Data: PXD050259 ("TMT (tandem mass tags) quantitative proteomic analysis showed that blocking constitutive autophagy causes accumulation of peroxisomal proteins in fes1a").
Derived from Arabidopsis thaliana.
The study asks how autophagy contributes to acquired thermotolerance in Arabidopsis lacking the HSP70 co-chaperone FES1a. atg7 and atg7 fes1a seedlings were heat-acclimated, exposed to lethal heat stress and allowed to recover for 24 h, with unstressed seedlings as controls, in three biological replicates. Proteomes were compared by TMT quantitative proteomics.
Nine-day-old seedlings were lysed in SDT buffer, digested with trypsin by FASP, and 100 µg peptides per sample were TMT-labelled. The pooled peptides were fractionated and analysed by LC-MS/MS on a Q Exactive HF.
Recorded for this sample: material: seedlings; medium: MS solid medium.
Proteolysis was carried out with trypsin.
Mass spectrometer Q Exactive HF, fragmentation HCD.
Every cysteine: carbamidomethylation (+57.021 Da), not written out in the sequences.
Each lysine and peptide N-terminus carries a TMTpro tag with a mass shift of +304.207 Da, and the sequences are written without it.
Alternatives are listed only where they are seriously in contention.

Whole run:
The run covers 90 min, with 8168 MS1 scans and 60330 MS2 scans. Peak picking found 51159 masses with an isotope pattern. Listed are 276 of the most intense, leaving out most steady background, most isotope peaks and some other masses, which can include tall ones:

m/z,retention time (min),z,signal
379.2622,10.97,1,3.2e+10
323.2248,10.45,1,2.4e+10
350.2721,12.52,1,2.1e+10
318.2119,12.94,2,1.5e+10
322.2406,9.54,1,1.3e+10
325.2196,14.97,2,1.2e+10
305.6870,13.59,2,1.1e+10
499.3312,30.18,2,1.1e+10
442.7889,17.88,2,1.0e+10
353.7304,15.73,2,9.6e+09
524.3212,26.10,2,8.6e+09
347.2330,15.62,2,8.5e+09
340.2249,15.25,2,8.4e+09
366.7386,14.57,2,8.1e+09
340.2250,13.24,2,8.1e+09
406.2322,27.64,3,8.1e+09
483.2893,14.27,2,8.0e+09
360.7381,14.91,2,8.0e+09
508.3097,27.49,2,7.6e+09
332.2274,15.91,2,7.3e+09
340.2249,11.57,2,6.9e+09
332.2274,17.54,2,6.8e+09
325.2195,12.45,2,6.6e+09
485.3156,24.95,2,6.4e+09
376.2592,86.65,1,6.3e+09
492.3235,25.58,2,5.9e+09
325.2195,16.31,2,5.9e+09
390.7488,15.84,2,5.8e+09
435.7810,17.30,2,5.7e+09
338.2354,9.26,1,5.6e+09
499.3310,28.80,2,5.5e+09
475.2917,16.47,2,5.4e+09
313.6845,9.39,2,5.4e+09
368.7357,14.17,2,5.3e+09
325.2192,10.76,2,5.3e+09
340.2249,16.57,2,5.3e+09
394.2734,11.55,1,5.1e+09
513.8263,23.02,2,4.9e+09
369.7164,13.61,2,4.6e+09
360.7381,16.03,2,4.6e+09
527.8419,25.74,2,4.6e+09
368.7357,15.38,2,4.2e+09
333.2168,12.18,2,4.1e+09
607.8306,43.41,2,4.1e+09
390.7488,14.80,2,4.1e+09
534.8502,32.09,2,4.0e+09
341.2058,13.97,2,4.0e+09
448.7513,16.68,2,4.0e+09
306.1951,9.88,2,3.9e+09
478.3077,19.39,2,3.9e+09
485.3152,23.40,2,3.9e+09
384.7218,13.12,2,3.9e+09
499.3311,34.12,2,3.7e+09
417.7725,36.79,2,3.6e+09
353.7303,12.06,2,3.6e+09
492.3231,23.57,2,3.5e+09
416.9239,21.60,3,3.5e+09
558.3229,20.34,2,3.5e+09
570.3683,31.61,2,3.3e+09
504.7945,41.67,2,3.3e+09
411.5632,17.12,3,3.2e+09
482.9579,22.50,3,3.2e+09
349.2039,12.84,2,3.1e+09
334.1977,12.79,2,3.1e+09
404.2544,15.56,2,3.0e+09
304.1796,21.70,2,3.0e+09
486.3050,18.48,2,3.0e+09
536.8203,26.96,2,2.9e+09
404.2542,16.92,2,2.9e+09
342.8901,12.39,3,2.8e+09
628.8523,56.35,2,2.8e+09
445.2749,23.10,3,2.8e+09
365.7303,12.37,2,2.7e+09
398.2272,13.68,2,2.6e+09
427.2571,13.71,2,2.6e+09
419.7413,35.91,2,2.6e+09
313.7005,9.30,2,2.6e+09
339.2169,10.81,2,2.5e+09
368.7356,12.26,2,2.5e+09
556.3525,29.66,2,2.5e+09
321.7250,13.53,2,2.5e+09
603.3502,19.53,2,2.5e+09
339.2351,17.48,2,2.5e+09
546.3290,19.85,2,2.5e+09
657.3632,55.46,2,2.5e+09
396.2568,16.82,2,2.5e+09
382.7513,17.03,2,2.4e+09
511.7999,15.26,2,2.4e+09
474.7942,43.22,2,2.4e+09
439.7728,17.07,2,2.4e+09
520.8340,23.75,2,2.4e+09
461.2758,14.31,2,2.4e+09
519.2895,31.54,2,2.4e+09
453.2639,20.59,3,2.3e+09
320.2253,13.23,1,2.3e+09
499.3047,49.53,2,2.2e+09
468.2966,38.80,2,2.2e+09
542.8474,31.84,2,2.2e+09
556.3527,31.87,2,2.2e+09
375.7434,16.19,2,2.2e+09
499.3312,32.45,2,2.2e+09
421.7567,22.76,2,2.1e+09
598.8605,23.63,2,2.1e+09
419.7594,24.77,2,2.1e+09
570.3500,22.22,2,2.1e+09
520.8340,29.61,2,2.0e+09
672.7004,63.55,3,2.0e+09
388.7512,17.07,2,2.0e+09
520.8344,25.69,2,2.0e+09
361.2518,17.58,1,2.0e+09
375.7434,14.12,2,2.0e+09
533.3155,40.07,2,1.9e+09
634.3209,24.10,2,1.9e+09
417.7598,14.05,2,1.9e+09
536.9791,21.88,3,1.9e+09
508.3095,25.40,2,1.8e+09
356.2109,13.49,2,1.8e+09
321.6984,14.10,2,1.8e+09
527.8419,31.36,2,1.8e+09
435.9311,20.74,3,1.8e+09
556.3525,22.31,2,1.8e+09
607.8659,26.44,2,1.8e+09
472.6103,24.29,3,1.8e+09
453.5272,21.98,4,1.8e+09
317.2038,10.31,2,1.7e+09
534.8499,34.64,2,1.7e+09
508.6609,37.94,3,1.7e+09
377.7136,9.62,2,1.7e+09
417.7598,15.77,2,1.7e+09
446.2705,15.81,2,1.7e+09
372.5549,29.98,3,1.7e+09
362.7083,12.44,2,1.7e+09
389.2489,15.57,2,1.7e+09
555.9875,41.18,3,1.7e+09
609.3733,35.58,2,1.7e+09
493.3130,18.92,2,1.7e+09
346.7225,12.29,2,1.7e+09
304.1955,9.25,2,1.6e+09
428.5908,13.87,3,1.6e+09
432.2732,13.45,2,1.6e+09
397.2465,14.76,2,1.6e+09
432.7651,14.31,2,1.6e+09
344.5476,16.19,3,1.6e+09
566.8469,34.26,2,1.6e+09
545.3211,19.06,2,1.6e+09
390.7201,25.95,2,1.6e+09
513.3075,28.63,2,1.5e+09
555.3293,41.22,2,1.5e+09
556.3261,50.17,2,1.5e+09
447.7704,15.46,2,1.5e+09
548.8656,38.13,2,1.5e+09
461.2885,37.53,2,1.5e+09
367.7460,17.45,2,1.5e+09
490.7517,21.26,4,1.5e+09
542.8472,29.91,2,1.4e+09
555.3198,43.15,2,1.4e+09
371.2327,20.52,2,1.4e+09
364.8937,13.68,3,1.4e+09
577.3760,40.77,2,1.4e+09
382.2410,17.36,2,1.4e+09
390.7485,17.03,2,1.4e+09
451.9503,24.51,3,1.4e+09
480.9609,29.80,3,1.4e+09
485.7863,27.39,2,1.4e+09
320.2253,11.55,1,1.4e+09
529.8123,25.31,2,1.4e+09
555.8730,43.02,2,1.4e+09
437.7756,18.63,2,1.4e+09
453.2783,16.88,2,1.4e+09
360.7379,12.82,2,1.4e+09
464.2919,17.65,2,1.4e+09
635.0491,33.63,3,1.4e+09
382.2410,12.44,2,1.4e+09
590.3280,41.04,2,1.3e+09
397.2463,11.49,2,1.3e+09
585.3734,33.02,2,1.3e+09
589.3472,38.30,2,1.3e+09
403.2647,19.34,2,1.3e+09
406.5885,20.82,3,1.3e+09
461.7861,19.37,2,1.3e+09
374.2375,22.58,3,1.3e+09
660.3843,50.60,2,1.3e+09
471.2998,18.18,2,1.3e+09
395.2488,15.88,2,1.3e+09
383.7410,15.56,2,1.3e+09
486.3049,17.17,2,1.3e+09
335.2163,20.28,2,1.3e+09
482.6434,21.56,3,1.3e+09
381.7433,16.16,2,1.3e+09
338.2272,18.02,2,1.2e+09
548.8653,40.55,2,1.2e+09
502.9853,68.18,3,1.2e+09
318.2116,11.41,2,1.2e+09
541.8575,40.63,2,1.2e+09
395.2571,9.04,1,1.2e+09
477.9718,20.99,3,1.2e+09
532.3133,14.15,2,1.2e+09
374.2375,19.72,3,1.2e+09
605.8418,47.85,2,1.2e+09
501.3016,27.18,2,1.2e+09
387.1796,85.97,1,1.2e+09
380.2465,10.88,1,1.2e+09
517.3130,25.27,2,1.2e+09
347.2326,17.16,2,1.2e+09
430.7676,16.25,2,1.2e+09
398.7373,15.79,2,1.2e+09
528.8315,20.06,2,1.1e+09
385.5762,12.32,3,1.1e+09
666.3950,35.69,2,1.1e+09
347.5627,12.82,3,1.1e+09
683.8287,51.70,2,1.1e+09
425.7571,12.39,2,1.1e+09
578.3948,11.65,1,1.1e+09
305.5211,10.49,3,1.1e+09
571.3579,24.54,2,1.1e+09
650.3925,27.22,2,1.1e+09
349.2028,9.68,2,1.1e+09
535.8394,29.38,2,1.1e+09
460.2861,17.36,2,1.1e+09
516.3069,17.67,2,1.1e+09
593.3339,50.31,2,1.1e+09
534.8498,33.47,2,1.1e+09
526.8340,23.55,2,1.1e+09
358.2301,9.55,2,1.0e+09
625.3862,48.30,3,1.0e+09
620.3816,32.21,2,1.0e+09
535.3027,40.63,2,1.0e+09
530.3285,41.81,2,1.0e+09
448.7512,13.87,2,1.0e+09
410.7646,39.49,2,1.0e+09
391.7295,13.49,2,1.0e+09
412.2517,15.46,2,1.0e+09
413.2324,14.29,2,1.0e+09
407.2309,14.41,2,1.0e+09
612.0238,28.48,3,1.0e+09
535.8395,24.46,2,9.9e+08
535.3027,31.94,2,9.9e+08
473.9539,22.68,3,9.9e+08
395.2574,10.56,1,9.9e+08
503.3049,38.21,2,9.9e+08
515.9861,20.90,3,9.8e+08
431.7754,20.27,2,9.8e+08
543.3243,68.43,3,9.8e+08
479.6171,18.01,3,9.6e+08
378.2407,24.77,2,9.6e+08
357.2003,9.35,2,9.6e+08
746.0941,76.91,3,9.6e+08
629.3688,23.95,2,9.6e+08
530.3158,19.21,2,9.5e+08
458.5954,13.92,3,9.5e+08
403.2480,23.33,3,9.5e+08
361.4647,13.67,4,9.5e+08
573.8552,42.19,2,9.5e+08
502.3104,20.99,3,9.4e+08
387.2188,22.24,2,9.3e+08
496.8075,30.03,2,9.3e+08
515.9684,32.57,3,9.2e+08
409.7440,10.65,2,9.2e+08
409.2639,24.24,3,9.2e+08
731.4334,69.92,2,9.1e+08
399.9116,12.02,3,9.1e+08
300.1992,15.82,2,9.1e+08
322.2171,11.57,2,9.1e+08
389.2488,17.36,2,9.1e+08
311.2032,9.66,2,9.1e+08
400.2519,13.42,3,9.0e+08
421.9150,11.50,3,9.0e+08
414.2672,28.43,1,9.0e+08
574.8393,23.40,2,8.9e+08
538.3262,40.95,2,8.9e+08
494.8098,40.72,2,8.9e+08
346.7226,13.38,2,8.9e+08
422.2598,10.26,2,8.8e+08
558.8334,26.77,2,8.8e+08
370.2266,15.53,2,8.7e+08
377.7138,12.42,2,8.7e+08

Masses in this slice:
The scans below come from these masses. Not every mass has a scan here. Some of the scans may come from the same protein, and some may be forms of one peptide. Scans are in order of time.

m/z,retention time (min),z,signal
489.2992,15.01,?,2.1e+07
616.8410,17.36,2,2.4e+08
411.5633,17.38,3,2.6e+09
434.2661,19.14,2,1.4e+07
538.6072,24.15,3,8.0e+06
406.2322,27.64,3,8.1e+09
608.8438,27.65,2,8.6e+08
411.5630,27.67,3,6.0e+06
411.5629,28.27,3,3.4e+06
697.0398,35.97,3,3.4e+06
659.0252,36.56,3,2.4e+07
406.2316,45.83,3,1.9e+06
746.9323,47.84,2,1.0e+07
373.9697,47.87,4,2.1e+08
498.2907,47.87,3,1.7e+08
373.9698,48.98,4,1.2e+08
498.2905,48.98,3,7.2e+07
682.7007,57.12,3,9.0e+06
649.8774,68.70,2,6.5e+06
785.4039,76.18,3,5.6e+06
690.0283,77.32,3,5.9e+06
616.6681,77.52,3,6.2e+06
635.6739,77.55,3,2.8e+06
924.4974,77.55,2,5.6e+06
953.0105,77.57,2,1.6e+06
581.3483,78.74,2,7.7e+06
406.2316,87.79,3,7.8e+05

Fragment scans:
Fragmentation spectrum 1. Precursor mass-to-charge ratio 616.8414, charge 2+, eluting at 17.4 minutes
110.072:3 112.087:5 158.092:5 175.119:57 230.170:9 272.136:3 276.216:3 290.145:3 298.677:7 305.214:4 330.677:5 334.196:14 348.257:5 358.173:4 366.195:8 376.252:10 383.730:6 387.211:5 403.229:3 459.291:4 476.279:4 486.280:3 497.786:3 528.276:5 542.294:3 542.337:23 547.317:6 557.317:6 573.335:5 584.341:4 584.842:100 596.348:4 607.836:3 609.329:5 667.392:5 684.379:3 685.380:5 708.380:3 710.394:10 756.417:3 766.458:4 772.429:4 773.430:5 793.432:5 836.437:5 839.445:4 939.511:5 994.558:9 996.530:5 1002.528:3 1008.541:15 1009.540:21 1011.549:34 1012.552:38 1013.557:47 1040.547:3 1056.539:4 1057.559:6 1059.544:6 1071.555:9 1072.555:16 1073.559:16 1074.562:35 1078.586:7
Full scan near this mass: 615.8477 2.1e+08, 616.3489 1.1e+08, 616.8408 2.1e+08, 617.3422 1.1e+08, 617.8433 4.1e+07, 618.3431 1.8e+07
Peaks accounted for: parent-CH4SO++ 584.84; y1+ 175.12; b1+ 376.25; y6+ 710.39; b7-CH4SO+ 994.56; b4++ 366.20; y7-CH4SO+ 793.43; imm(R-NH3) 112.09; y5+ 573.34; y1-NH3+ 158.09; a1+ 348.26; b5-CH4SO+ 766.46; b2-CH4SO+ 459.29; b3-CH4SO+ 596.35; cleaved tag 305.21; imm(H) 110.07; parent-H2O++ 607.84; y2-H2O+ 272.14; y3+ 403.23; y2+ 290.15; b7-H2O+ 1040.55
Ranked matches:
1) AM[Oxidation]HAVIDR - 99%
Protein: Ribulose bisphosphate carboxylase large chain (rbcL, O03042)

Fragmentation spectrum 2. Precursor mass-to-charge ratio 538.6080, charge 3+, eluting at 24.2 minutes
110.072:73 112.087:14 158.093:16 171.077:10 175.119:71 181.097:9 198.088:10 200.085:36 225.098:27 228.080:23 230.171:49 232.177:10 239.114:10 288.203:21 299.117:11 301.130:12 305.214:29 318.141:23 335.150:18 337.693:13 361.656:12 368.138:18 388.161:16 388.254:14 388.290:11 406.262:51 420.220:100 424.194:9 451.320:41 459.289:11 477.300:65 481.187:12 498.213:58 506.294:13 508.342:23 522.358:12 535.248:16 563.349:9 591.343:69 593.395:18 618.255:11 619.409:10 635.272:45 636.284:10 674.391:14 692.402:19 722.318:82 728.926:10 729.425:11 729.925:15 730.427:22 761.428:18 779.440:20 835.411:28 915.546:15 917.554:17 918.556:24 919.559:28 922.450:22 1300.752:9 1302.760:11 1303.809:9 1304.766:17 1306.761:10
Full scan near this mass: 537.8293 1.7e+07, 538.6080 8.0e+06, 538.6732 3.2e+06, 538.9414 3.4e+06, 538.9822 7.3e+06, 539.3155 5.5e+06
Peaks accounted for: imm(H) 110.07; y1+ 175.12; b3+ 591.34; b2+ 477.30; y3+ 498.21; b1+ 406.26; y4+ 635.27; cleaved tag 305.21; int(SH) 225.10; y4++ 318.14; y2+ 335.15; y1-NH3+ 158.09; int(SHY) 388.16; imm(R-NH3) 112.09; int(HY) 301.13; y3-NH3+ 481.19; y5++ 361.66; b2-H2O+ 459.29; a3+ 563.35
Ranked matches:
1) TANTSLSHYCR - 99%
Protein: Ribulose bisphosphate carboxylase large chain (rbcL, O03042)

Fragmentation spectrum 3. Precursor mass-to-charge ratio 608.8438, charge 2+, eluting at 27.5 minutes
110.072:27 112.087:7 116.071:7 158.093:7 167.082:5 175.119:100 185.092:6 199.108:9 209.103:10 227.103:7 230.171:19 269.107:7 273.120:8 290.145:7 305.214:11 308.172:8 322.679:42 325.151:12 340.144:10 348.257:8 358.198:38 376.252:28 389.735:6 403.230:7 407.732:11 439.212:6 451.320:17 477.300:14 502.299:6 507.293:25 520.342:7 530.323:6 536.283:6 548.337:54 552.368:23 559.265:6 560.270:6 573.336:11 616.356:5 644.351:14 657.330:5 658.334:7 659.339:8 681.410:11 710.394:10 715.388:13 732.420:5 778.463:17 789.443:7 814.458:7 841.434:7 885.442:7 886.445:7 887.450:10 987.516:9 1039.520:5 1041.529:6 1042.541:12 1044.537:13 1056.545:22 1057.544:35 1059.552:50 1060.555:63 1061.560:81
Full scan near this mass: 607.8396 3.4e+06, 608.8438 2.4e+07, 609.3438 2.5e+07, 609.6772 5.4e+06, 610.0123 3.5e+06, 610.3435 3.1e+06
Against scan 1, the neutral mass is about 16.00 Da lighter. Shared peaks include that scan's b1+, y1+, y2+, y3+, y5+ and y6+. Moved by the same mass, divided by the ion's charge: that scan's b4++ to 358.20.
Peaks accounted for: y1+ 175.12; b4++ 358.20; b1+ 376.25; imm(H) 110.07; b2+ 507.29; b3+ 644.35; b4+ 715.39; cleaved tag 305.21; b5++ 407.73; y5+ 573.34; y6+ 710.39; int(MHA) 340.14; a1+ 348.26; y2-NH3+ 273.12; int(HAV) 308.17; y7+ 841.43; y1-NH3+ 158.09; imm(R-NH3) 112.09; y3+ 403.23; b5+ 814.46; y2+ 290.15; int(MHAV) 439.21; y4+ 502.30; a3+ 616.36
Ranked matches:
1) AMHAVIDR - 99%
Protein: Ribulose bisphosphate carboxylase large chain (rbcL, O03042)

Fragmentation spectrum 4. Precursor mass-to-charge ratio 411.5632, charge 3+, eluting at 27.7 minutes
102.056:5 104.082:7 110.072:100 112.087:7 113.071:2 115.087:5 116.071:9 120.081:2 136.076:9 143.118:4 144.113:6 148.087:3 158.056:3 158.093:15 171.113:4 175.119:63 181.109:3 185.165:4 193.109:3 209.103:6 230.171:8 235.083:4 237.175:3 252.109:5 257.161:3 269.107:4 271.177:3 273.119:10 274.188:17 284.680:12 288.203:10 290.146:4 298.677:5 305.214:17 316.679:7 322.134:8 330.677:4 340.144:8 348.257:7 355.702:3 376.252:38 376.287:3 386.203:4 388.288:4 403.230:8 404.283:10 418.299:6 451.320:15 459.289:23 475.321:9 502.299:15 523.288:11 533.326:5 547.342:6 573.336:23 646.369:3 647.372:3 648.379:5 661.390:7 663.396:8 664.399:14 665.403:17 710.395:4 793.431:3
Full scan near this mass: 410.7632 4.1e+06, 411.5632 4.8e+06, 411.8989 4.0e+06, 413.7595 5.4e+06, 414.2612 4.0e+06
Same neutral mass as scan 1, in a different charge state, but 10 min later. Shared peaks include scan 1's b1+, y1+, y2+, y3+, y5+ and y6+.
Peaks accounted for: imm(H) 110.07; y1+ 175.12; b1+ 376.25; y5+ 573.34; b2-CH4SO+ 459.29; cleaved tag 305.21; y1-NH3+ 158.09; y4+ 502.30; b2+ 523.29; y2-NH3+ 273.12; y3+ 403.23; imm(R-NH3) 112.09; a1+ 348.26; int(HA) 209.10; y6+ 710.40; int(AV) 171.11; int(AV-CO) 143.12; y3-NH3+ 386.20; y2+ 290.15; b3++ 330.68; int(HA-CO) 181.11; y6++ 355.70; y7-CH4SO+ 793.43
Ranked matches:
1) AM[Oxidation]HAVIDR - 99%
Protein: Ribulose bisphosphate carboxylase large chain (rbcL, O03042)

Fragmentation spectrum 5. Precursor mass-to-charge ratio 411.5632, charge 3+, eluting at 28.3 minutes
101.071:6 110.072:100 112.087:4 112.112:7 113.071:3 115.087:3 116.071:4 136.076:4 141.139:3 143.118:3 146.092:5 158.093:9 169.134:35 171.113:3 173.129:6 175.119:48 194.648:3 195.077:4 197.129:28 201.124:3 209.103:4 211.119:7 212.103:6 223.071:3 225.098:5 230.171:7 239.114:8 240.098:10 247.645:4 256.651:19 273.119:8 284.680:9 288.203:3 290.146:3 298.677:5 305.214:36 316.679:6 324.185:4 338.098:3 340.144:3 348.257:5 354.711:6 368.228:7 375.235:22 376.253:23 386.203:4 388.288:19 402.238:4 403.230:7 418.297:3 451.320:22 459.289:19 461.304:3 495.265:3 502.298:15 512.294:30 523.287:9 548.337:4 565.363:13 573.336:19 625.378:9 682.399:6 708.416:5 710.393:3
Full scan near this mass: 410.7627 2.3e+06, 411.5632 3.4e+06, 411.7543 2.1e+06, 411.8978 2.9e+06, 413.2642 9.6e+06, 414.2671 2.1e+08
Same precursor as scan 4. The peaks in common include scan 4's b1+, b2+, y1+, y2+, y3+, y4+, y5+ and y6+.
Peaks accounted for: imm(H) 110.07; y1+ 175.12; cleaved tag 305.21; b1+ 376.25; y5+ 573.34; b2-CH4SO+ 459.29; y4+ 502.30; y1-NH3+ 158.09; b2+ 523.29; y2-NH3+ 273.12; y3+ 403.23; a1+ 348.26; imm(R-NH3) 112.09; y3-NH3+ 386.20; y6+ 710.39; y2+ 290.15
Ranked matches:
1) AM[Oxidation]HAVIDR - 99%
Protein: Ribulose bisphosphate carboxylase large chain (rbcL, O03042)

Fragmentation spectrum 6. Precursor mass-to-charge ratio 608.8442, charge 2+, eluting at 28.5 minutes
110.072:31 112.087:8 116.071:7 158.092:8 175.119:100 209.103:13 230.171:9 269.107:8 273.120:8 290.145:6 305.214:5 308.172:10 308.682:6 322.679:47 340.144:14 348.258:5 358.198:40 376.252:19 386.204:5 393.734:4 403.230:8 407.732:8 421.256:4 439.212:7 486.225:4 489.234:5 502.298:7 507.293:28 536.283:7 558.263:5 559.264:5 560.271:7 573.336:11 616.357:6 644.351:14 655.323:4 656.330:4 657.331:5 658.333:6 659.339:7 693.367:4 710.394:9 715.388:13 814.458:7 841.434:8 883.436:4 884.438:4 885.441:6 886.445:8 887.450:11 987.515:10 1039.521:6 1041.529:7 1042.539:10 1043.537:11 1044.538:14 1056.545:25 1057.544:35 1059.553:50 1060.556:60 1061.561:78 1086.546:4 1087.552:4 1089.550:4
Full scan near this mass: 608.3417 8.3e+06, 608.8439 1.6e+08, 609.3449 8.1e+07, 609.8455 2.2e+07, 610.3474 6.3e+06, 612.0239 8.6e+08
The same precursor as scan 3. The peaks in common include that scan's b5++, y1+, y2+, y3+, y4+, y5+, y6+ and y7+.
Peaks accounted for: y1+ 175.12; b4++ 358.20; imm(H) 110.07; b2+ 507.29; b1+ 376.25; b3+ 644.35; int(MHA) 340.14; b4+ 715.39; y5+ 573.34; int(HAV) 308.17; y6+ 710.39; y1-NH3+ 158.09; imm(R-NH3) 112.09; y2-NH3+ 273.12; b5++ 407.73; y3+ 403.23; y7+ 841.43; b5+ 814.46; int(MHAV) 439.21; y4+ 502.30; a3+ 616.36; y2+ 290.15; a1+ 348.26; cleaved tag 305.21; y3-NH3+ 386.20; int(HAVI) 421.26; y6-NH3+ 693.37
Ranked matches:
1) AMHAVIDR - 99%
Protein: Ribulose bisphosphate carboxylase large chain (rbcL, O03042)

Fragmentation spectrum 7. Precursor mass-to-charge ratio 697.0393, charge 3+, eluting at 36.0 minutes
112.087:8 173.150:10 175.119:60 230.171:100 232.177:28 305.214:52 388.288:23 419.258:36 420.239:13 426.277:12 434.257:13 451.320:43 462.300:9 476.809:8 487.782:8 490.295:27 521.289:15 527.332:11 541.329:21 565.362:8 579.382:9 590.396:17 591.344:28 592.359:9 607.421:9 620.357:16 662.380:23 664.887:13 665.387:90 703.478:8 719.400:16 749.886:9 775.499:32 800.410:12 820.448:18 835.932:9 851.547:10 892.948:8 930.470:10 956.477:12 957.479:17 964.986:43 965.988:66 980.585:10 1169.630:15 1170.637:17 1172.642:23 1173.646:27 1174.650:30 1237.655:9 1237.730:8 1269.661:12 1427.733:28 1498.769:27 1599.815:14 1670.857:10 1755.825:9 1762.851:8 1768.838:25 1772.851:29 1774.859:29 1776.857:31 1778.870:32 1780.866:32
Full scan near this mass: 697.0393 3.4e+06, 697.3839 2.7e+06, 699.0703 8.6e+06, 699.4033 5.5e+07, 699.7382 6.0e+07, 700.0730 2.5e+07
Peaks accounted for: y1+ 175.12; cleaved tag 305.21; b1+ 419.26; y9+ 1427.73; b3+ 591.34; b2+ 490.30; y10+ 1498.77; b4+ 662.38; b6+ 820.45; y2-NH3+ 590.40; b5+ 719.40; y11+ 1599.82; y4++ 426.28; y7+ 1269.66; y11++ 800.41; y5+ 980.59; y12+ 1670.86; y4+ 851.55; a2+ 462.30; y12++ 835.93; y2+ 607.42; y10++ 749.89; imm(R-NH3) 112.09; y3-NH3+ 703.48
Ranked matches:
1) NATAGTCEEMIKR - 50%
2) NATAGTCEEMLKR - 50%
The sequence fits with Ile and with Leu.
Protein: Ribulose bisphosphate carboxylase large chain (rbcL, O03042) (or a close relative)

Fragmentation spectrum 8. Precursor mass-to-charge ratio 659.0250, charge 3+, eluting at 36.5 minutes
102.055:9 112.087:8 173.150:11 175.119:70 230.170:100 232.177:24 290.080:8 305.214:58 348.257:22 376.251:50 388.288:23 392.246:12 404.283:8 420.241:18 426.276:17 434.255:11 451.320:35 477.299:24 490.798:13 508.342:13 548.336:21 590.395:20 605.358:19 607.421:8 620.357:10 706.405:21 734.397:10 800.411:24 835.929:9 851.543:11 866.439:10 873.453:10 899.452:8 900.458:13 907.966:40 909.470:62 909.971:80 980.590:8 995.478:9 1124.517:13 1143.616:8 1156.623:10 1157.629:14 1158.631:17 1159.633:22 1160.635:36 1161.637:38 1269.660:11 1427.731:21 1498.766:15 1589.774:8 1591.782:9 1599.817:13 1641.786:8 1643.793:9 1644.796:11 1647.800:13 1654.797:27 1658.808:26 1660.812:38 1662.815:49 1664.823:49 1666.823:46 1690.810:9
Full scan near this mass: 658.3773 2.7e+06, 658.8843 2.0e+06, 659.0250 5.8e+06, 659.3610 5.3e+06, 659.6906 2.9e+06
Peaks accounted for: y1+ 175.12; cleaved tag 305.21; b1+ 376.25; y11++ 800.41; b2+ 477.30; a1+ 348.26; b5+ 706.41; b3+ 548.34; y9+ 1427.73; y2-NH3+ 590.40; b4+ 605.36; y4++ 426.28; y10+ 1498.77; y11+ 1599.82; b8+ 1124.52; y5++ 490.80; y4+ 851.54; y7+ 1269.66; b6+ 866.44; b7+ 995.48; imm(E) 102.06; y5+ 980.59; y2+ 607.42; imm(R-NH3) 112.09
Ranked matches:
1) ATAGTCEEMIKR - 50%
2) ATAGTCEEMLKR - 50%
The sequence fits with Ile and with Leu.
Protein: Ribulose bisphosphate carboxylase large chain (rbcL, O03042) (or a close relative)

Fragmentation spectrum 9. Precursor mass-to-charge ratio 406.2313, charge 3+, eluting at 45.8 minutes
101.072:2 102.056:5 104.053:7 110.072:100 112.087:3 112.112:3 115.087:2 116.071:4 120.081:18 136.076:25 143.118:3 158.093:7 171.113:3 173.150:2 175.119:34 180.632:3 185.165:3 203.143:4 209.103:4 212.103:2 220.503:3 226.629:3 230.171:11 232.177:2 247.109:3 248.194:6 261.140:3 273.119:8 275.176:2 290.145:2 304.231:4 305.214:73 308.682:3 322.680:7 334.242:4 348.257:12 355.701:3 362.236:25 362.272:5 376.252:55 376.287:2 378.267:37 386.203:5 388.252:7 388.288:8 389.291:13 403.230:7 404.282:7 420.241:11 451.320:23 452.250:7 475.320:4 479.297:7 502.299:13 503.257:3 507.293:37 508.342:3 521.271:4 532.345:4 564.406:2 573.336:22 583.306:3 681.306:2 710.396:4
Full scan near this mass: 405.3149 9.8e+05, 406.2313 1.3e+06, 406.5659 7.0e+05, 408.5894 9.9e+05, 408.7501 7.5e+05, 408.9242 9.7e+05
The same neutral mass as scan 3, in a different charge state, but 18 min later. Shared peaks include that scan's b1+, b2+, y1+, y2+, y3+, y4+, y5+ and y6+.
Peaks accounted for: imm(H) 110.07; cleaved tag 305.21; b1+ 376.25; b2+ 507.29; y1+ 175.12; y5+ 573.34; y4+ 502.30; a1+ 348.26; y2-NH3+ 273.12; b3++ 322.68; y3+ 403.23; y1-NH3+ 158.09; a2+ 479.30; imm(M) 104.05; y3-NH3+ 386.20; y6+ 710.40; int(HA) 209.10; int(AV-CO) 143.12; imm(R-NH3) 112.09; int(AV) 171.11; y6++ 355.70; y2+ 290.15
Ranked matches:
1) AMHAVIDR - 99%
Protein: Ribulose bisphosphate carboxylase large chain (rbcL, O03042)

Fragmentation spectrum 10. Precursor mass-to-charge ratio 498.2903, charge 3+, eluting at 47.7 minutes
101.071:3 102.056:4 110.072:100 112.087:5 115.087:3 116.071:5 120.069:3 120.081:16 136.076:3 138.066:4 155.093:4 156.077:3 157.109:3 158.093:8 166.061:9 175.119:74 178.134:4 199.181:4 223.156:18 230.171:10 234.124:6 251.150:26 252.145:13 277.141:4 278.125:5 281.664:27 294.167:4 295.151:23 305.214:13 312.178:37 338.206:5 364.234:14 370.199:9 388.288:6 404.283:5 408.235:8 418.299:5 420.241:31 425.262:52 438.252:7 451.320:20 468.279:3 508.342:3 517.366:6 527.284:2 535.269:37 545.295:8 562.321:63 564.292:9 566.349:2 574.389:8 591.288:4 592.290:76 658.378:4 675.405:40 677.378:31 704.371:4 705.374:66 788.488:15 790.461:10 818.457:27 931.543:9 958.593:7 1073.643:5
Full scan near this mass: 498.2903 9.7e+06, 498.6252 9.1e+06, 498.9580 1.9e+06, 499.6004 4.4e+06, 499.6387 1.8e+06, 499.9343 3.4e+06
Peaks accounted for: imm(H) 110.07; b3+ 592.29; y1+ 175.12; b4+ 705.37; y4+ 562.32; y3+ 425.26; y5+ 675.41; y2+ 312.18; b2+ 535.27; a4+ 677.38; b1+ 420.24; b5+ 818.46; y4++ 281.66; int(LH) 251.15; y2-NH3+ 295.15; int(LH-CO) 223.16; y6+ 788.49; int(LLH) 364.23; cleaved tag 305.21; a5+ 790.46; a3+ 564.29; b6+ 931.54; y4-NH3+ 545.30; y1-NH3+ 158.09; y3-NH3+ 408.24; y8+ 958.59; imm(R-NH3) 112.09; y5++ 338.21; y2-H2O+ 294.17; y5-NH3+ 658.38; y1-H2O+ 157.11
Ranked matches:
1) DN[Deamidated]GLLLHIHR - 99%
Protein: Ribulose bisphosphate carboxylase large chain (rbcL, O03042)

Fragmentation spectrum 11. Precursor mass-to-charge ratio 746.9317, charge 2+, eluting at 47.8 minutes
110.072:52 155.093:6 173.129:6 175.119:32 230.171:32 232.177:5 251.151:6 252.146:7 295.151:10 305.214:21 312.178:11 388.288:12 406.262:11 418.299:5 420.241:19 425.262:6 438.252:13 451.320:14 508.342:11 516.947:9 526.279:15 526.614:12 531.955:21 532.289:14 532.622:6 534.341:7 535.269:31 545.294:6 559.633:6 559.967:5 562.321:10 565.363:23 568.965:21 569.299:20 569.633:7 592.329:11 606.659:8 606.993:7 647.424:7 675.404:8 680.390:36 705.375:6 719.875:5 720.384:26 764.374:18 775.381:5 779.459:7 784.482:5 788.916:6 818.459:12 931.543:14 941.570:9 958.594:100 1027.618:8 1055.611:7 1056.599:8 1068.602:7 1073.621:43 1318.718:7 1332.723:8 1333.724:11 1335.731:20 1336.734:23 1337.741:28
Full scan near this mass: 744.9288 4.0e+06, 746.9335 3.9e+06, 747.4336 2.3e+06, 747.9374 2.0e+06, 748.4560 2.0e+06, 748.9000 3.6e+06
The same neutral mass as scan 10, in a different charge state and at about the same time. Shared peaks include that scan's b5+, b6+, y1+, y2+, y3+, y4+, y5+ and y8+.
Peaks accounted for: y8+ 958.59; imm(H) 110.07; y9+ 1073.62; y1+ 175.12; b2+ 535.27; cleaved tag 305.21; b1+ 420.24; b6+ 931.54; b5+ 818.46; y2+ 312.18; y2-NH3+ 295.15; y4+ 562.32; y8-NH3+ 941.57; y9-NH3+ 1056.60; y5+ 675.40; b7+ 1068.60; b4+ 705.38; y4-NH3+ 545.29; int(LH) 251.15; y3+ 425.26
Ranked matches:
1) DN[Deamidated]GLLLHIHR - 99%
Protein: Ribulose bisphosphate carboxylase large chain (rbcL, O03042)

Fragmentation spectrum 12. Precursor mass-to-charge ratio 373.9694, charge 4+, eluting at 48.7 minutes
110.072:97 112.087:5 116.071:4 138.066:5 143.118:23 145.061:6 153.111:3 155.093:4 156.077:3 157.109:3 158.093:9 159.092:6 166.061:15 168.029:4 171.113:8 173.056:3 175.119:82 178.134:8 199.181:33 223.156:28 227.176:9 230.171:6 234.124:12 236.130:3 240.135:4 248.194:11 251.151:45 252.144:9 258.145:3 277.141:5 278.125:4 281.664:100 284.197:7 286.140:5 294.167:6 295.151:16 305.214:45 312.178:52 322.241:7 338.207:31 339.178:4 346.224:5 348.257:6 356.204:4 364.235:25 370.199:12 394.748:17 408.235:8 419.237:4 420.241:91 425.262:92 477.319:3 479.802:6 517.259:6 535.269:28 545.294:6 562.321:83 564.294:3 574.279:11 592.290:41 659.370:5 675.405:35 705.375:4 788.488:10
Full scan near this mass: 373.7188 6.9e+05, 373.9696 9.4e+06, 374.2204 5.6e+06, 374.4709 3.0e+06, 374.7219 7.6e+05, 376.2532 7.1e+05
The same neutral mass as scan 11, in a different charge state. The peaks in common include that scan's b1+, b2+, b4+, y1+, y2+, y3+, y4+ and y5+.
Peaks accounted for: y4++ 281.66; imm(H) 110.07; y3+ 425.26; b1+ 420.24; y4+ 562.32; y1+ 175.12; y2+ 312.18; int(LH) 251.15; cleaved tag 305.21; b3+ 592.29; y5+ 675.41; int(LL-CO) 199.18; y5++ 338.21; int(LH-CO) 223.16; b2+ 535.27; int(LLH) 364.24; int(GL-CO) 143.12; y6++ 394.75; y2-NH3+ 295.15; b3-H2O+ 574.28; y6+ 788.49; y1-NH3+ 158.09; int(LL) 227.18; int(GL) 171.11; y3-NH3+ 408.24; int(GLL) 284.20; y8++ 479.80; y4-NH3+ 545.29; y2-H2O+ 294.17; int(N[Deamidated]G-CO) 145.06; b2-H2O+ 517.26; imm(R-NH3) 112.09; int(N[Deamidated]GL) 286.14; b4+ 705.38; int(LLLH) 477.32; y1-H2O+ 157.11; int(N[Deamidated]G) 173.06; a3+ 564.29
Ranked matches:
1) DN[Deamidated]GLLLHIHR - 99%
Protein: Ribulose bisphosphate carboxylase large chain (rbcL, O03042)

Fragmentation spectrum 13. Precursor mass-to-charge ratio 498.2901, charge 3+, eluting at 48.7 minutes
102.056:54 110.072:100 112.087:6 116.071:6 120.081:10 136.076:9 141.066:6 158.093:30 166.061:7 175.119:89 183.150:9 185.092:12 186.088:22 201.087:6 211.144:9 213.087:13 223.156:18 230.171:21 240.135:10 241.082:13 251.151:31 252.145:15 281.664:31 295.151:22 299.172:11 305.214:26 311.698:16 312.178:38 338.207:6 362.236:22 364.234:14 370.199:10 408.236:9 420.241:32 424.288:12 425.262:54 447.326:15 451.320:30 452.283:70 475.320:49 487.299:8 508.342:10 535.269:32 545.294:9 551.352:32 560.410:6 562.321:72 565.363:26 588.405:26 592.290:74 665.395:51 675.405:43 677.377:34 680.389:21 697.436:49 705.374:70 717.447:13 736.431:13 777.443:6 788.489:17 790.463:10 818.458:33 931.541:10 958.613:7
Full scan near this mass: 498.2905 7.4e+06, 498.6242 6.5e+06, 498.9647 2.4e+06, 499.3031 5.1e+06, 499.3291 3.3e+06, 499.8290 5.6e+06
Same neutral mass as scan 12, in a different charge state and at about the same time. Shared peaks include that scan's y1+, y2+, y3+, y4+, y4++, y5+, y5++ and y6+.
Peaks accounted for: imm(H) 110.07; y1+ 175.12; b3+ 592.29; y4+ 562.32; b4+ 705.37; y3+ 425.26; y5+ 675.41; y2+ 312.18; a4+ 677.38; b5+ 818.46; b2+ 535.27; b1+ 420.24; int(LH) 251.15; y4++ 281.66; y1-NH3+ 158.09; cleaved tag 305.21; y2-NH3+ 295.15; int(LH-CO) 223.16; y6+ 788.49; int(LLH) 364.23; b6+ 931.54; a5+ 790.46; y3-NH3+ 408.24; y4-NH3+ 545.29; y5++ 338.21; imm(R-NH3) 112.09
Ranked matches:
1) DN[Deamidated]GLLLHIHR - 99%
Protein: Ribulose bisphosphate carboxylase large chain (rbcL, O03042)

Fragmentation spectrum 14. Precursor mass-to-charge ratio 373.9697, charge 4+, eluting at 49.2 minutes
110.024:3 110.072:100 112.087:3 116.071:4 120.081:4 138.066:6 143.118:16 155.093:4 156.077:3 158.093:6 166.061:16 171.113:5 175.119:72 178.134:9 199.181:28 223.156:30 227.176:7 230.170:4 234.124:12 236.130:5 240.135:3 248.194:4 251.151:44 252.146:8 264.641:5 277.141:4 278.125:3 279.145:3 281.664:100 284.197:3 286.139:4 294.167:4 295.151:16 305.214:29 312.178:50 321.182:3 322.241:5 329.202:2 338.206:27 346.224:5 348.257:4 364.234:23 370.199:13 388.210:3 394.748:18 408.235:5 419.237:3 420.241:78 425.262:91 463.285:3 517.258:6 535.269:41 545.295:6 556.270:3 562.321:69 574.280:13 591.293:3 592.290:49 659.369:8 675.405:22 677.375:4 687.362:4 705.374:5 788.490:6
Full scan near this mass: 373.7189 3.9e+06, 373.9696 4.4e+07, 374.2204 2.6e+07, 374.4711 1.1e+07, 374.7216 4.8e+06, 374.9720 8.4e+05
The same neutral mass as scan 10, at another charge, but 2 min later. Shared peaks include scan 10's y1+, y2+, y3+, y4+, y4++, y5+, y5++ and y6+.
Peaks accounted for: y4++ 281.66; imm(H) 110.07; y3+ 425.26; b1+ 420.24; y1+ 175.12; y4+ 562.32; y2+ 312.18; b3+ 592.29; int(LH) 251.15; b2+ 535.27; int(LH-CO) 223.16; cleaved tag 305.21; int(LL-CO) 199.18; y5++ 338.21; int(LLH) 364.23; y5+ 675.41; y6++ 394.75; y2-NH3+ 295.15; int(GL-CO) 143.12; b3-H2O+ 574.28; int(LL) 227.18; y1-NH3+ 158.09; y6+ 788.49; y4-NH3+ 545.30; b2-H2O+ 517.26; int(GL) 171.11; y3-NH3+ 408.24; b4+ 705.37; b4-H2O+ 687.36; a4+ 677.38; y2-H2O+ 294.17; int(N[Deamidated]GL) 286.14; int(GLL) 284.20; imm(R-NH3) 112.09; int(HIH) 388.21
Ranked matches:
1) DN[Deamidated]GLLLHIHR - 99%
Protein: Ribulose bisphosphate carboxylase large chain (rbcL, O03042)

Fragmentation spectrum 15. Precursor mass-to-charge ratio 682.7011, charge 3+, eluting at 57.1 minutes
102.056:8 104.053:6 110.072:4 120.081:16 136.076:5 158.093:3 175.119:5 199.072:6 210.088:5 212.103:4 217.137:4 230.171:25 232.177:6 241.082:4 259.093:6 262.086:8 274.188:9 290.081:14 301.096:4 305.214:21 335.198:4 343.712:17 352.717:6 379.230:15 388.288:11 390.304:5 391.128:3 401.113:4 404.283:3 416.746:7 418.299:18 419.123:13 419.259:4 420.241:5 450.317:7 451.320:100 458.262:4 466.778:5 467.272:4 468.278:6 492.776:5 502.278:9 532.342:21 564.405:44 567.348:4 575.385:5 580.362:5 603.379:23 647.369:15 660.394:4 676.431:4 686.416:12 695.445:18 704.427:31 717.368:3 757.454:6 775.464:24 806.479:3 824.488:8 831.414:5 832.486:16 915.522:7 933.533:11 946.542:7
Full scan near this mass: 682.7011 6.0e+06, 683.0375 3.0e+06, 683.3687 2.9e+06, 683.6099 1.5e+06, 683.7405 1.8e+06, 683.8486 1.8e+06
Peaks accounted for: y1+ 451.32; y2+ 564.41; b4+ 704.43; b5+ 775.46; b3+ 603.38; cleaved tag 305.21; b2+ 532.34; y3+ 695.45; b1+ 418.30; b6+ 832.49; int(CE) 290.08; int(CEE) 419.12; b4-H2O+ 686.42; b7+ 933.53; y4+ 824.49; int(TC) 262.09; imm(E) 102.06; b7-H2O+ 915.52; int(EE) 259.09; b5-H2O+ 757.45; imm(M) 104.05; a3+ 575.39; a1+ 390.30; int(EE-H2O) 241.08; int(CEE-H2O) 401.11; a4+ 676.43; y4-H2O+ 806.48; int(TCE) 391.13
Ranked matches:
1) LNATAGTCEEMIK - 50%
2) LNATAGTCEEMLK - 50%
The sequence fits with Ile and with Leu.
Protein: Ribulose bisphosphate carboxylase large chain (rbcL, O03042) (or a close relative)

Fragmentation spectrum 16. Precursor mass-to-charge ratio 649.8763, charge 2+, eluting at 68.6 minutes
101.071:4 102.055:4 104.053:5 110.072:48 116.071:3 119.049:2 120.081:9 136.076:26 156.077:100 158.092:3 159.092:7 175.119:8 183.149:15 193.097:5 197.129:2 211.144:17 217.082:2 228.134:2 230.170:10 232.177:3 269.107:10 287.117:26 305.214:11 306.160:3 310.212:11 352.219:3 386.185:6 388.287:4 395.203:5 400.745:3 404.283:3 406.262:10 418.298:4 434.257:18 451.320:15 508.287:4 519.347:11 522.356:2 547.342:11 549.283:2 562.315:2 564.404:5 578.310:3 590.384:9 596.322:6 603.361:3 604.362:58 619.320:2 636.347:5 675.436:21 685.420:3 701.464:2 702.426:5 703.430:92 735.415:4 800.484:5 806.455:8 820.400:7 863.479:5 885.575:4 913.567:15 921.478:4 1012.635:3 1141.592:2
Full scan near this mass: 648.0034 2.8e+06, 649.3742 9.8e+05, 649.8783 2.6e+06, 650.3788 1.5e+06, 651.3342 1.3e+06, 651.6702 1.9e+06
Peaks accounted for: y1+ 156.08; b4+ 703.43; b3+ 604.36; imm(H) 110.07; y2+ 287.12; a4+ 675.44; b1+ 434.26; int(PI) 211.14; int(PI-CO) 183.15; b6+ 913.57; b2+ 547.34; a2+ 519.35; cleaved tag 305.21; int(VPI) 310.21; y2-H2O+ 269.11; a1+ 406.26; y5+ 596.32; y3+ 386.19; imm(M) 104.05; b5+ 800.48; imm(E) 102.06; a6+ 885.58; b7+ 1012.64; b4-H2O+ 685.42; int(VP) 197.13
Ranked matches:
1) ELGVPIVMH - 99%
Protein: Ribulose bisphosphate carboxylase large chain (rbcL, O03042) (or a close relative)

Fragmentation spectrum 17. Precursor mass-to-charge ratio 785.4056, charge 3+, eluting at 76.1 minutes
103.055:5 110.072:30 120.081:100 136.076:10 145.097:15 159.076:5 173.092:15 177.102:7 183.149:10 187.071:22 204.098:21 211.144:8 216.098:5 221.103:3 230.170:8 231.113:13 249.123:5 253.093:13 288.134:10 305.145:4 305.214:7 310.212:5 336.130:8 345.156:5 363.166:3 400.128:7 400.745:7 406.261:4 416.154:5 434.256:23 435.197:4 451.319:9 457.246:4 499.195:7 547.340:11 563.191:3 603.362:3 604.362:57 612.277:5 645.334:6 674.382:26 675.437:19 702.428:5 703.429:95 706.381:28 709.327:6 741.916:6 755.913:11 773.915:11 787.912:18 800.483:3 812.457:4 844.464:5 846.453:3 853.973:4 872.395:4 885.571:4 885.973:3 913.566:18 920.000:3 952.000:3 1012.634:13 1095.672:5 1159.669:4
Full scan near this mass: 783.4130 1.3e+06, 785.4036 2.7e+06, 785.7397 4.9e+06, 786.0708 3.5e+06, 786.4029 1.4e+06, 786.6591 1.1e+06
Relative to scan 16, the neutral mass is about 1055.46 Da heavier. Shared peaks include that scan's b1+, b2+, b3+, b4+, b5+, b6+ and b7+.
Peaks accounted for: imm(F) 120.08; b4+ 703.43; b3+ 604.36; imm(H) 110.07; b10++ 706.38; b1+ 434.26; y2-NH3+ 187.07; y2+ 204.10; a4+ 675.44; b6+ 913.57; b11++ 787.91; int(TA-CO) 145.10; int(TA) 173.09; b7+ 1012.63; int(FT-H2O) 231.11; int(HD) 253.09; b2+ 547.34; int(PI-CO) 183.15; imm(Y) 136.08; int(PI) 211.14; int(M[Oxidation]HD) 400.13; int(VM[Oxidation]HD) 499.20; cleaved tag 305.21; int(PIVM[Oxidation]HD) 709.33; int(HDY) 416.15; int(VPI) 310.21; int(TGG) 216.10; b8-CH4SO+ 1095.67; int(FT) 249.12; int(TG) 159.08; y3+ 305.15; b8+ 1159.67; int(PIVM[Oxidation]) 457.25; a1+ 406.26; a6+ 885.57; b5+ 800.48; int(TGGF) 363.17; int(M[Oxidation]HDY) 563.19; b13-H2O++ 885.97; b15++ 952.00
Ranked matches:
1) ELGVPIVM[Oxidation]HDYLTGGFTAN - 99%
Protein: Ribulose bisphosphate carboxylase large chain (rbcL, O03042)

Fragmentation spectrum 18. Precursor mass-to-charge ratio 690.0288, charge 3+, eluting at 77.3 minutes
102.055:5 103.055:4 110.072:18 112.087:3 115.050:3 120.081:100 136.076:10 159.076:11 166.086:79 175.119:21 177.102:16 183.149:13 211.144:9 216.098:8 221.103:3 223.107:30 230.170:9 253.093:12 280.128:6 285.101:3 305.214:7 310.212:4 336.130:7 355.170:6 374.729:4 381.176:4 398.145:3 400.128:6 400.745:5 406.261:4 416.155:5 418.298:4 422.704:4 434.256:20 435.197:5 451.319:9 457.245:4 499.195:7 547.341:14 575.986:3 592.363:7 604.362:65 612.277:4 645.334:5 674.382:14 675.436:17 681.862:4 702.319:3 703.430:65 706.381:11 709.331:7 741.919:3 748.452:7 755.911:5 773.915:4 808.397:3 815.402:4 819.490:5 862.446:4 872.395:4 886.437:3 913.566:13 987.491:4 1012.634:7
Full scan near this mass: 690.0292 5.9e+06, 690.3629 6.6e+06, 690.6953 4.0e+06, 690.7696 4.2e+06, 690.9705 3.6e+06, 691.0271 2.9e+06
Compared with scan 17, this peptide measures about 286.13 Da lighter. Shared peaks include scan 17's b1+, b2+, b3+, b4+, b6+, b7+ and b10++.
Peaks accounted for: imm(F) 120.08; y1+ 166.09; b3+ 604.36; b4+ 703.43; y2+ 223.11; b1+ 434.26; imm(H) 110.07; a4+ 675.44; b2+ 547.34; int(PI-CO) 183.15; b6+ 913.57; int(HD) 253.09; b10++ 706.38; int(TG) 159.08; imm(Y) 136.08; int(PI) 211.14; int(TGG) 216.10; b7+ 1012.63; int(PIVM[Oxidation]HD) 709.33; cleaved tag 305.21; int(VM[Oxidation]HD) 499.20; int(M[Oxidation]HD) 400.13; y3+ 280.13; int(HDY) 416.16; imm(E) 102.06; a1+ 406.26; int(VPI) 310.21; y4+ 381.18; int(PIVM[Oxidation]) 457.25; int(M[Oxidation]H) 285.10; int(GG) 115.05
Ranked matches:
1) ELGVPIVM[Oxidation]HDYLTGGF - 99%
Protein: Ribulose bisphosphate carboxylase large chain (rbcL, O03042)

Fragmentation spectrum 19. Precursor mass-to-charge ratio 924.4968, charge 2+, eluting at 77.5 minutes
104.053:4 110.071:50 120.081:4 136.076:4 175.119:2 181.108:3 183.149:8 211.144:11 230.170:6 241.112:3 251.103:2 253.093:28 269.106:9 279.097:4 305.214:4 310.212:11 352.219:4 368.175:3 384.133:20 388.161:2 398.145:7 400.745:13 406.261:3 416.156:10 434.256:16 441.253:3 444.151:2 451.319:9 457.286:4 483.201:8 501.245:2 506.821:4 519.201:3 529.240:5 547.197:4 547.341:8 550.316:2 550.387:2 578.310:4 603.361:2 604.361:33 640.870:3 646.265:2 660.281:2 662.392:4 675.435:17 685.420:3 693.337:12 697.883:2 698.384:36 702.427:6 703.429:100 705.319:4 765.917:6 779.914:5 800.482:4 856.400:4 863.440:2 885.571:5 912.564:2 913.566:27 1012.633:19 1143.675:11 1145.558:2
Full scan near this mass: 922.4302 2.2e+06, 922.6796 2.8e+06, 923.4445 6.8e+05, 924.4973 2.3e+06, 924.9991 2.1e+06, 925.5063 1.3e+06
Relative to scan 16, the neutral mass is about 549.24 Da heavier. Shared peaks include that scan's b1+, b2+, b3+, b4+, b5+, b6+ and b7+. Shifted by that mass: scan 16's y1+ to 705.32 (y6+ here), y5+ to 1145.56 (y10+ here).
Peaks accounted for: b4+ 703.43; imm(H) 110.07; b10++ 698.38; b3+ 604.36; int(HD) 253.09; b6+ 913.57; int(MHD) 384.13; b7+ 1012.63; a4+ 675.44; b1+ 434.26; int(PIVMHD) 693.34; int(VPI) 310.21; b8+ 1143.68; int(PI) 211.14; int(HDY) 416.16; int(MH) 269.11; int(PI-CO) 183.15; b2+ 547.34; int(VMHD) 483.20; b11++ 779.91; a6+ 885.57; int(HDYL) 529.24; b5+ 800.48; cleaved tag 305.21; int(MHDY) 547.20; y6+ 705.32; imm(M) 104.05; imm(Y) 136.08; int(PIVMH) 578.31; int(DY) 279.10; b9++ 640.87; a1+ 406.26; int(MH-CO) 241.11; int(PIVM) 441.25; int(VMH) 368.18; b4-H2O+ 685.42; int(DY-CO) 251.10; y10+ 1145.56
Ranked matches:
1) ELGVPIVMHDYLTG - 99%
Protein: Ribulose bisphosphate carboxylase large chain (rbcL, O03042)

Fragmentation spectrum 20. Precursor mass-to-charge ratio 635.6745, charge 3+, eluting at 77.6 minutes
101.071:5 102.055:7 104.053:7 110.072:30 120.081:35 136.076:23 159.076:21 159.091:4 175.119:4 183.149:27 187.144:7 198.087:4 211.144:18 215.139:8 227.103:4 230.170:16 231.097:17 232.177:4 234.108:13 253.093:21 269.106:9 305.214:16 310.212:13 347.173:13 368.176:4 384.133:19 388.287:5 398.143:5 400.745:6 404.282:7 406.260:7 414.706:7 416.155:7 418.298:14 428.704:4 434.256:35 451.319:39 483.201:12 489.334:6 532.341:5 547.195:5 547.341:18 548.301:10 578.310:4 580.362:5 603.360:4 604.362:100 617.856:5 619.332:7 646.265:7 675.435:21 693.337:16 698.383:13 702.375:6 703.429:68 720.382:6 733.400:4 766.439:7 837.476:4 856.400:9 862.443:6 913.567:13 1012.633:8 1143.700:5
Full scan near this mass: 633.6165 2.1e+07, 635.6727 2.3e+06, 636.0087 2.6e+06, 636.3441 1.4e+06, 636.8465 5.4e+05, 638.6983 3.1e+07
Relative to scan 19, the neutral mass is about 57.02 Da heavier. The two peak together, so the shorter may have broken off the longer in the ion source. Shared peaks include scan 19's b1+, b2+, b3+, b4+, b6+, b7+ and b10++.
Peaks accounted for: b3+ 604.36; b4+ 703.43; b1+ 434.26; imm(H) 110.07; imm(Y) 136.08; a4+ 675.44; int(MHD) 384.13; b2+ 547.34; int(PIVMHD) 693.34; cleaved tag 305.21; b10++ 698.38; y3+ 234.11; b6+ 913.57; int(VPI) 310.21; int(VMHD) 483.20; b7+ 1012.63; imm(E) 102.06; a1+ 406.26; int(HDY) 416.16; imm(M) 104.05; int(MHDY) 547.20; int(PIVMH) 578.31; int(VMH) 368.18
Ranked matches:
1) ELGVPIVMHDYLTGG - 99%
Protein: Ribulose bisphosphate carboxylase large chain (rbcL, O03042)

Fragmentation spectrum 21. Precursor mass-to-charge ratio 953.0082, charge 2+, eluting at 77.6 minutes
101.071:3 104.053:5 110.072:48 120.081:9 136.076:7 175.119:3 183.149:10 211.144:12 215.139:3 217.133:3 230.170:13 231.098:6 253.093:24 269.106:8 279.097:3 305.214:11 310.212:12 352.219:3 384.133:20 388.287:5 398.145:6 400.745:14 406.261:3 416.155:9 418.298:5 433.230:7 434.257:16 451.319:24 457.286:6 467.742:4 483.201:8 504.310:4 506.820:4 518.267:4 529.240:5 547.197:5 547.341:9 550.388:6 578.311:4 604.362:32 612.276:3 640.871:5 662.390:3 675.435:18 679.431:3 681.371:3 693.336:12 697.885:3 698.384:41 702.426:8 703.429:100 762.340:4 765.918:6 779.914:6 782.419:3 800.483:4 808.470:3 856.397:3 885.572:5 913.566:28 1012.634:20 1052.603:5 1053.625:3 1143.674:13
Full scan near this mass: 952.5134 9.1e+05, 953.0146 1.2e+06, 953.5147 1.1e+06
Same neutral mass as scan 20, at another charge and at about the same time. Recurring here: that scan's b1+, b2+, b3+, b4+, b6+, b7+ and b10++.
Peaks accounted for: b4+ 703.43; imm(H) 110.07; b10++ 698.38; b3+ 604.36; b6+ 913.57; int(HD) 253.09; int(MHD) 384.13; b7+ 1012.63; a4+ 675.44; b1+ 434.26; b8+ 1143.67; int(VPI) 310.21; int(PIVMHD) 693.34; int(PI) 211.14; cleaved tag 305.21; int(PI-CO) 183.15; b2+ 547.34; int(HDY) 416.16; int(VMHD) 483.20; int(MH) 269.11; imm(Y) 136.08; b11++ 779.91; b9++ 640.87; int(MHDY) 547.20; imm(M) 104.05; int(HDYL) 529.24; a6+ 885.57; b5+ 800.48; y7+ 762.34; int(PIVMH) 578.31; int(DY) 279.10; a1+ 406.26; int(LT) 215.14
Ranked matches:
1) ELGVPIVMHDYLTGG - 99%
Protein: Ribulose bisphosphate carboxylase large chain (rbcL, O03042)

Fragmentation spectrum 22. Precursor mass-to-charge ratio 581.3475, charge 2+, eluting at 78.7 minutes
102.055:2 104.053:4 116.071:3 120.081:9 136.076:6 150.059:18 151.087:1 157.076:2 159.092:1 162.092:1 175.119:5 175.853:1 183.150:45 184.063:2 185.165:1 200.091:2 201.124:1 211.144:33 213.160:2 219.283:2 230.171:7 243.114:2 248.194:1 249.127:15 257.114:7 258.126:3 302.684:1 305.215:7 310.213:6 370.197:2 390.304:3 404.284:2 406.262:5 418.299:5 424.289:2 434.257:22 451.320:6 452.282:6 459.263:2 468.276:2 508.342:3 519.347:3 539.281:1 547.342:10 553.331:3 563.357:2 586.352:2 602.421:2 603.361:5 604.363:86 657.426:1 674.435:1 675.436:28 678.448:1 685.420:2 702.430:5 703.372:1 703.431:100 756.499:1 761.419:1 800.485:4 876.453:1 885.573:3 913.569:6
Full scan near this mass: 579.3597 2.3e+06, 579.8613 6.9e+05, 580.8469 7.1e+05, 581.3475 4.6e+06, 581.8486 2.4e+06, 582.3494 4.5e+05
Relative to scan 16, the neutral mass is about 137.06 Da lighter. The peaks in common include scan 16's b1+, b2+, b3+, b4+, b5+ and b6+. Moved by the same mass: that scan's y2+ to 150.06 (y1+ here), y3+ to 249.13 (y2+ here), y5+ to 459.26 (y4+ here).
Peaks accounted for: b4+ 703.43; b3+ 604.36; int(PI-CO) 183.15; int(PI) 211.14; a4+ 675.44; b1+ 434.26; y1+ 150.06; y2+ 249.13; b2+ 547.34; cleaved tag 305.22; b6+ 913.57; int(VPI) 310.21; a1+ 406.26; b5+ 800.49; imm(M) 104.05; a2+ 519.35; a6+ 885.57; b4-H2O+ 685.42; b3-H2O+ 586.35; int(IV) 213.16; imm(E) 102.06; y4+ 459.26; int(IV-CO) 185.17
Ranked matches:
1) ELGVPIVM - 99%
Protein: Ribulose bisphosphate carboxylase large chain (rbcL, O03042) (or a close relative)

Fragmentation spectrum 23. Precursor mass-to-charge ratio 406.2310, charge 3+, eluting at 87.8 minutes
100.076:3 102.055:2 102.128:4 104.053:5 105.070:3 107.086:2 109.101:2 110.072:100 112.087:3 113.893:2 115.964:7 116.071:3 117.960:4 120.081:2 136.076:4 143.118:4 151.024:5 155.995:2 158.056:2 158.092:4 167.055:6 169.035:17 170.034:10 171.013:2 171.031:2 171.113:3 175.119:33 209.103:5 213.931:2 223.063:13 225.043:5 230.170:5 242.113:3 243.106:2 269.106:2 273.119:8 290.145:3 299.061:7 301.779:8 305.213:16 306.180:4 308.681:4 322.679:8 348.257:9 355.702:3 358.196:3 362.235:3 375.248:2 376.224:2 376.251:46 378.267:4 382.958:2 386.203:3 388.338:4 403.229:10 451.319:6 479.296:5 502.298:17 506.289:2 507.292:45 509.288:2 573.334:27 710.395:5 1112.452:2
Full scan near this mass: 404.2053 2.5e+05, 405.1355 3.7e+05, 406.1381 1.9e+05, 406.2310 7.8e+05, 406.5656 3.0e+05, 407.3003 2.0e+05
The same precursor as scan 9, but 42 min later. The peaks in common include scan 9's b3++, y1+, y2+, y3+, y4+, y5+, y6+ and y6++.
Peaks accounted for: imm(H) 110.07; b1+ 376.25; b2+ 507.29; y1+ 175.12; y5+ 573.33; y4+ 502.30; cleaved tag 305.21; y3+ 403.23; a1+ 348.26; b3++ 322.68; y2-NH3+ 273.12; y6+ 710.40; int(HA) 209.10; a2+ 479.30; imm(M) 104.05; y1-NH3+ 158.09; int(AV-CO) 143.12; y6++ 355.70; int(AV) 171.11; y2+ 290.15; b4++ 358.20; y3-NH3+ 386.20; imm(R-NH3) 112.09; int(MH) 269.11
Ranked matches:
1) AMHAVIDR - 99%
Protein: Ribulose bisphosphate carboxylase large chain (rbcL, O03042)

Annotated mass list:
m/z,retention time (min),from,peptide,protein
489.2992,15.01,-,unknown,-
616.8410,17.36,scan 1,AM[Oxidation]HAVIDR,rbcL
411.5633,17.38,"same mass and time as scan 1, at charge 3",AM[Oxidation]HAVIDR,rbcL
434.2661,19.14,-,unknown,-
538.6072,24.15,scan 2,TANTSLSHYCR,rbcL
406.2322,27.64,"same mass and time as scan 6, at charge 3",AMHAVIDR,rbcL
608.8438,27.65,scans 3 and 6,AMHAVIDR,rbcL
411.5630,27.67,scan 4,AM[Oxidation]HAVIDR,rbcL
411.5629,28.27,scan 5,AM[Oxidation]HAVIDR,rbcL
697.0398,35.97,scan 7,NATAGTCEEMIKR (I or L uncertain),rbcL (or a close relative)
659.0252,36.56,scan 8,ATAGTCEEMIKR (I or L uncertain),rbcL (or a close relative)
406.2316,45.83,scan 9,AMHAVIDR,rbcL
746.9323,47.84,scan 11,DN[Deamidated]GLLLHIHR,rbcL
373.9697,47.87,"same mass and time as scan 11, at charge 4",DN[Deamidated]GLLLHIHR,rbcL
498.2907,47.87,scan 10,DN[Deamidated]GLLLHIHR,rbcL
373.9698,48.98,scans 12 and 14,DN[Deamidated]GLLLHIHR,rbcL
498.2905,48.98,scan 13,DN[Deamidated]GLLLHIHR,rbcL
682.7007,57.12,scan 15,LNATAGTCEEMIK (I or L uncertain),rbcL (or a close relative)
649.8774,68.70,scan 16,ELGVPIVMH,rbcL (or a close relative)
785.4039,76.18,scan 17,ELGVPIVM[Oxidation]HDYLTGGFTAN,rbcL
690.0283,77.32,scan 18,ELGVPIVM[Oxidation]HDYLTGGF,rbcL
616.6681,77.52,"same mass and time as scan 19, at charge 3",ELGVPIVMHDYLTG,rbcL
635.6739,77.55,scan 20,ELGVPIVMHDYLTGG,rbcL
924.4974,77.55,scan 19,ELGVPIVMHDYLTG,rbcL
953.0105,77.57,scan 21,ELGVPIVMHDYLTGG,rbcL
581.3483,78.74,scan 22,ELGVPIVM,rbcL (or a close relative)
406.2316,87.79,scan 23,AMHAVIDR,rbcL

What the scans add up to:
- Scans 1, 2, 3, 4, 5, 6, 7, 8, 9, 10, 11, 12, 13, 14, 15, 16, 17, 18, 19, 20, 21, 22 and 23: 12 peptides of Ribulose bisphosphate carboxylase large chain (rbcL, O03042). These scans cover residues 240-253 and 259-303 of its 479 residues. 5 of the peptides could also come from a close relative.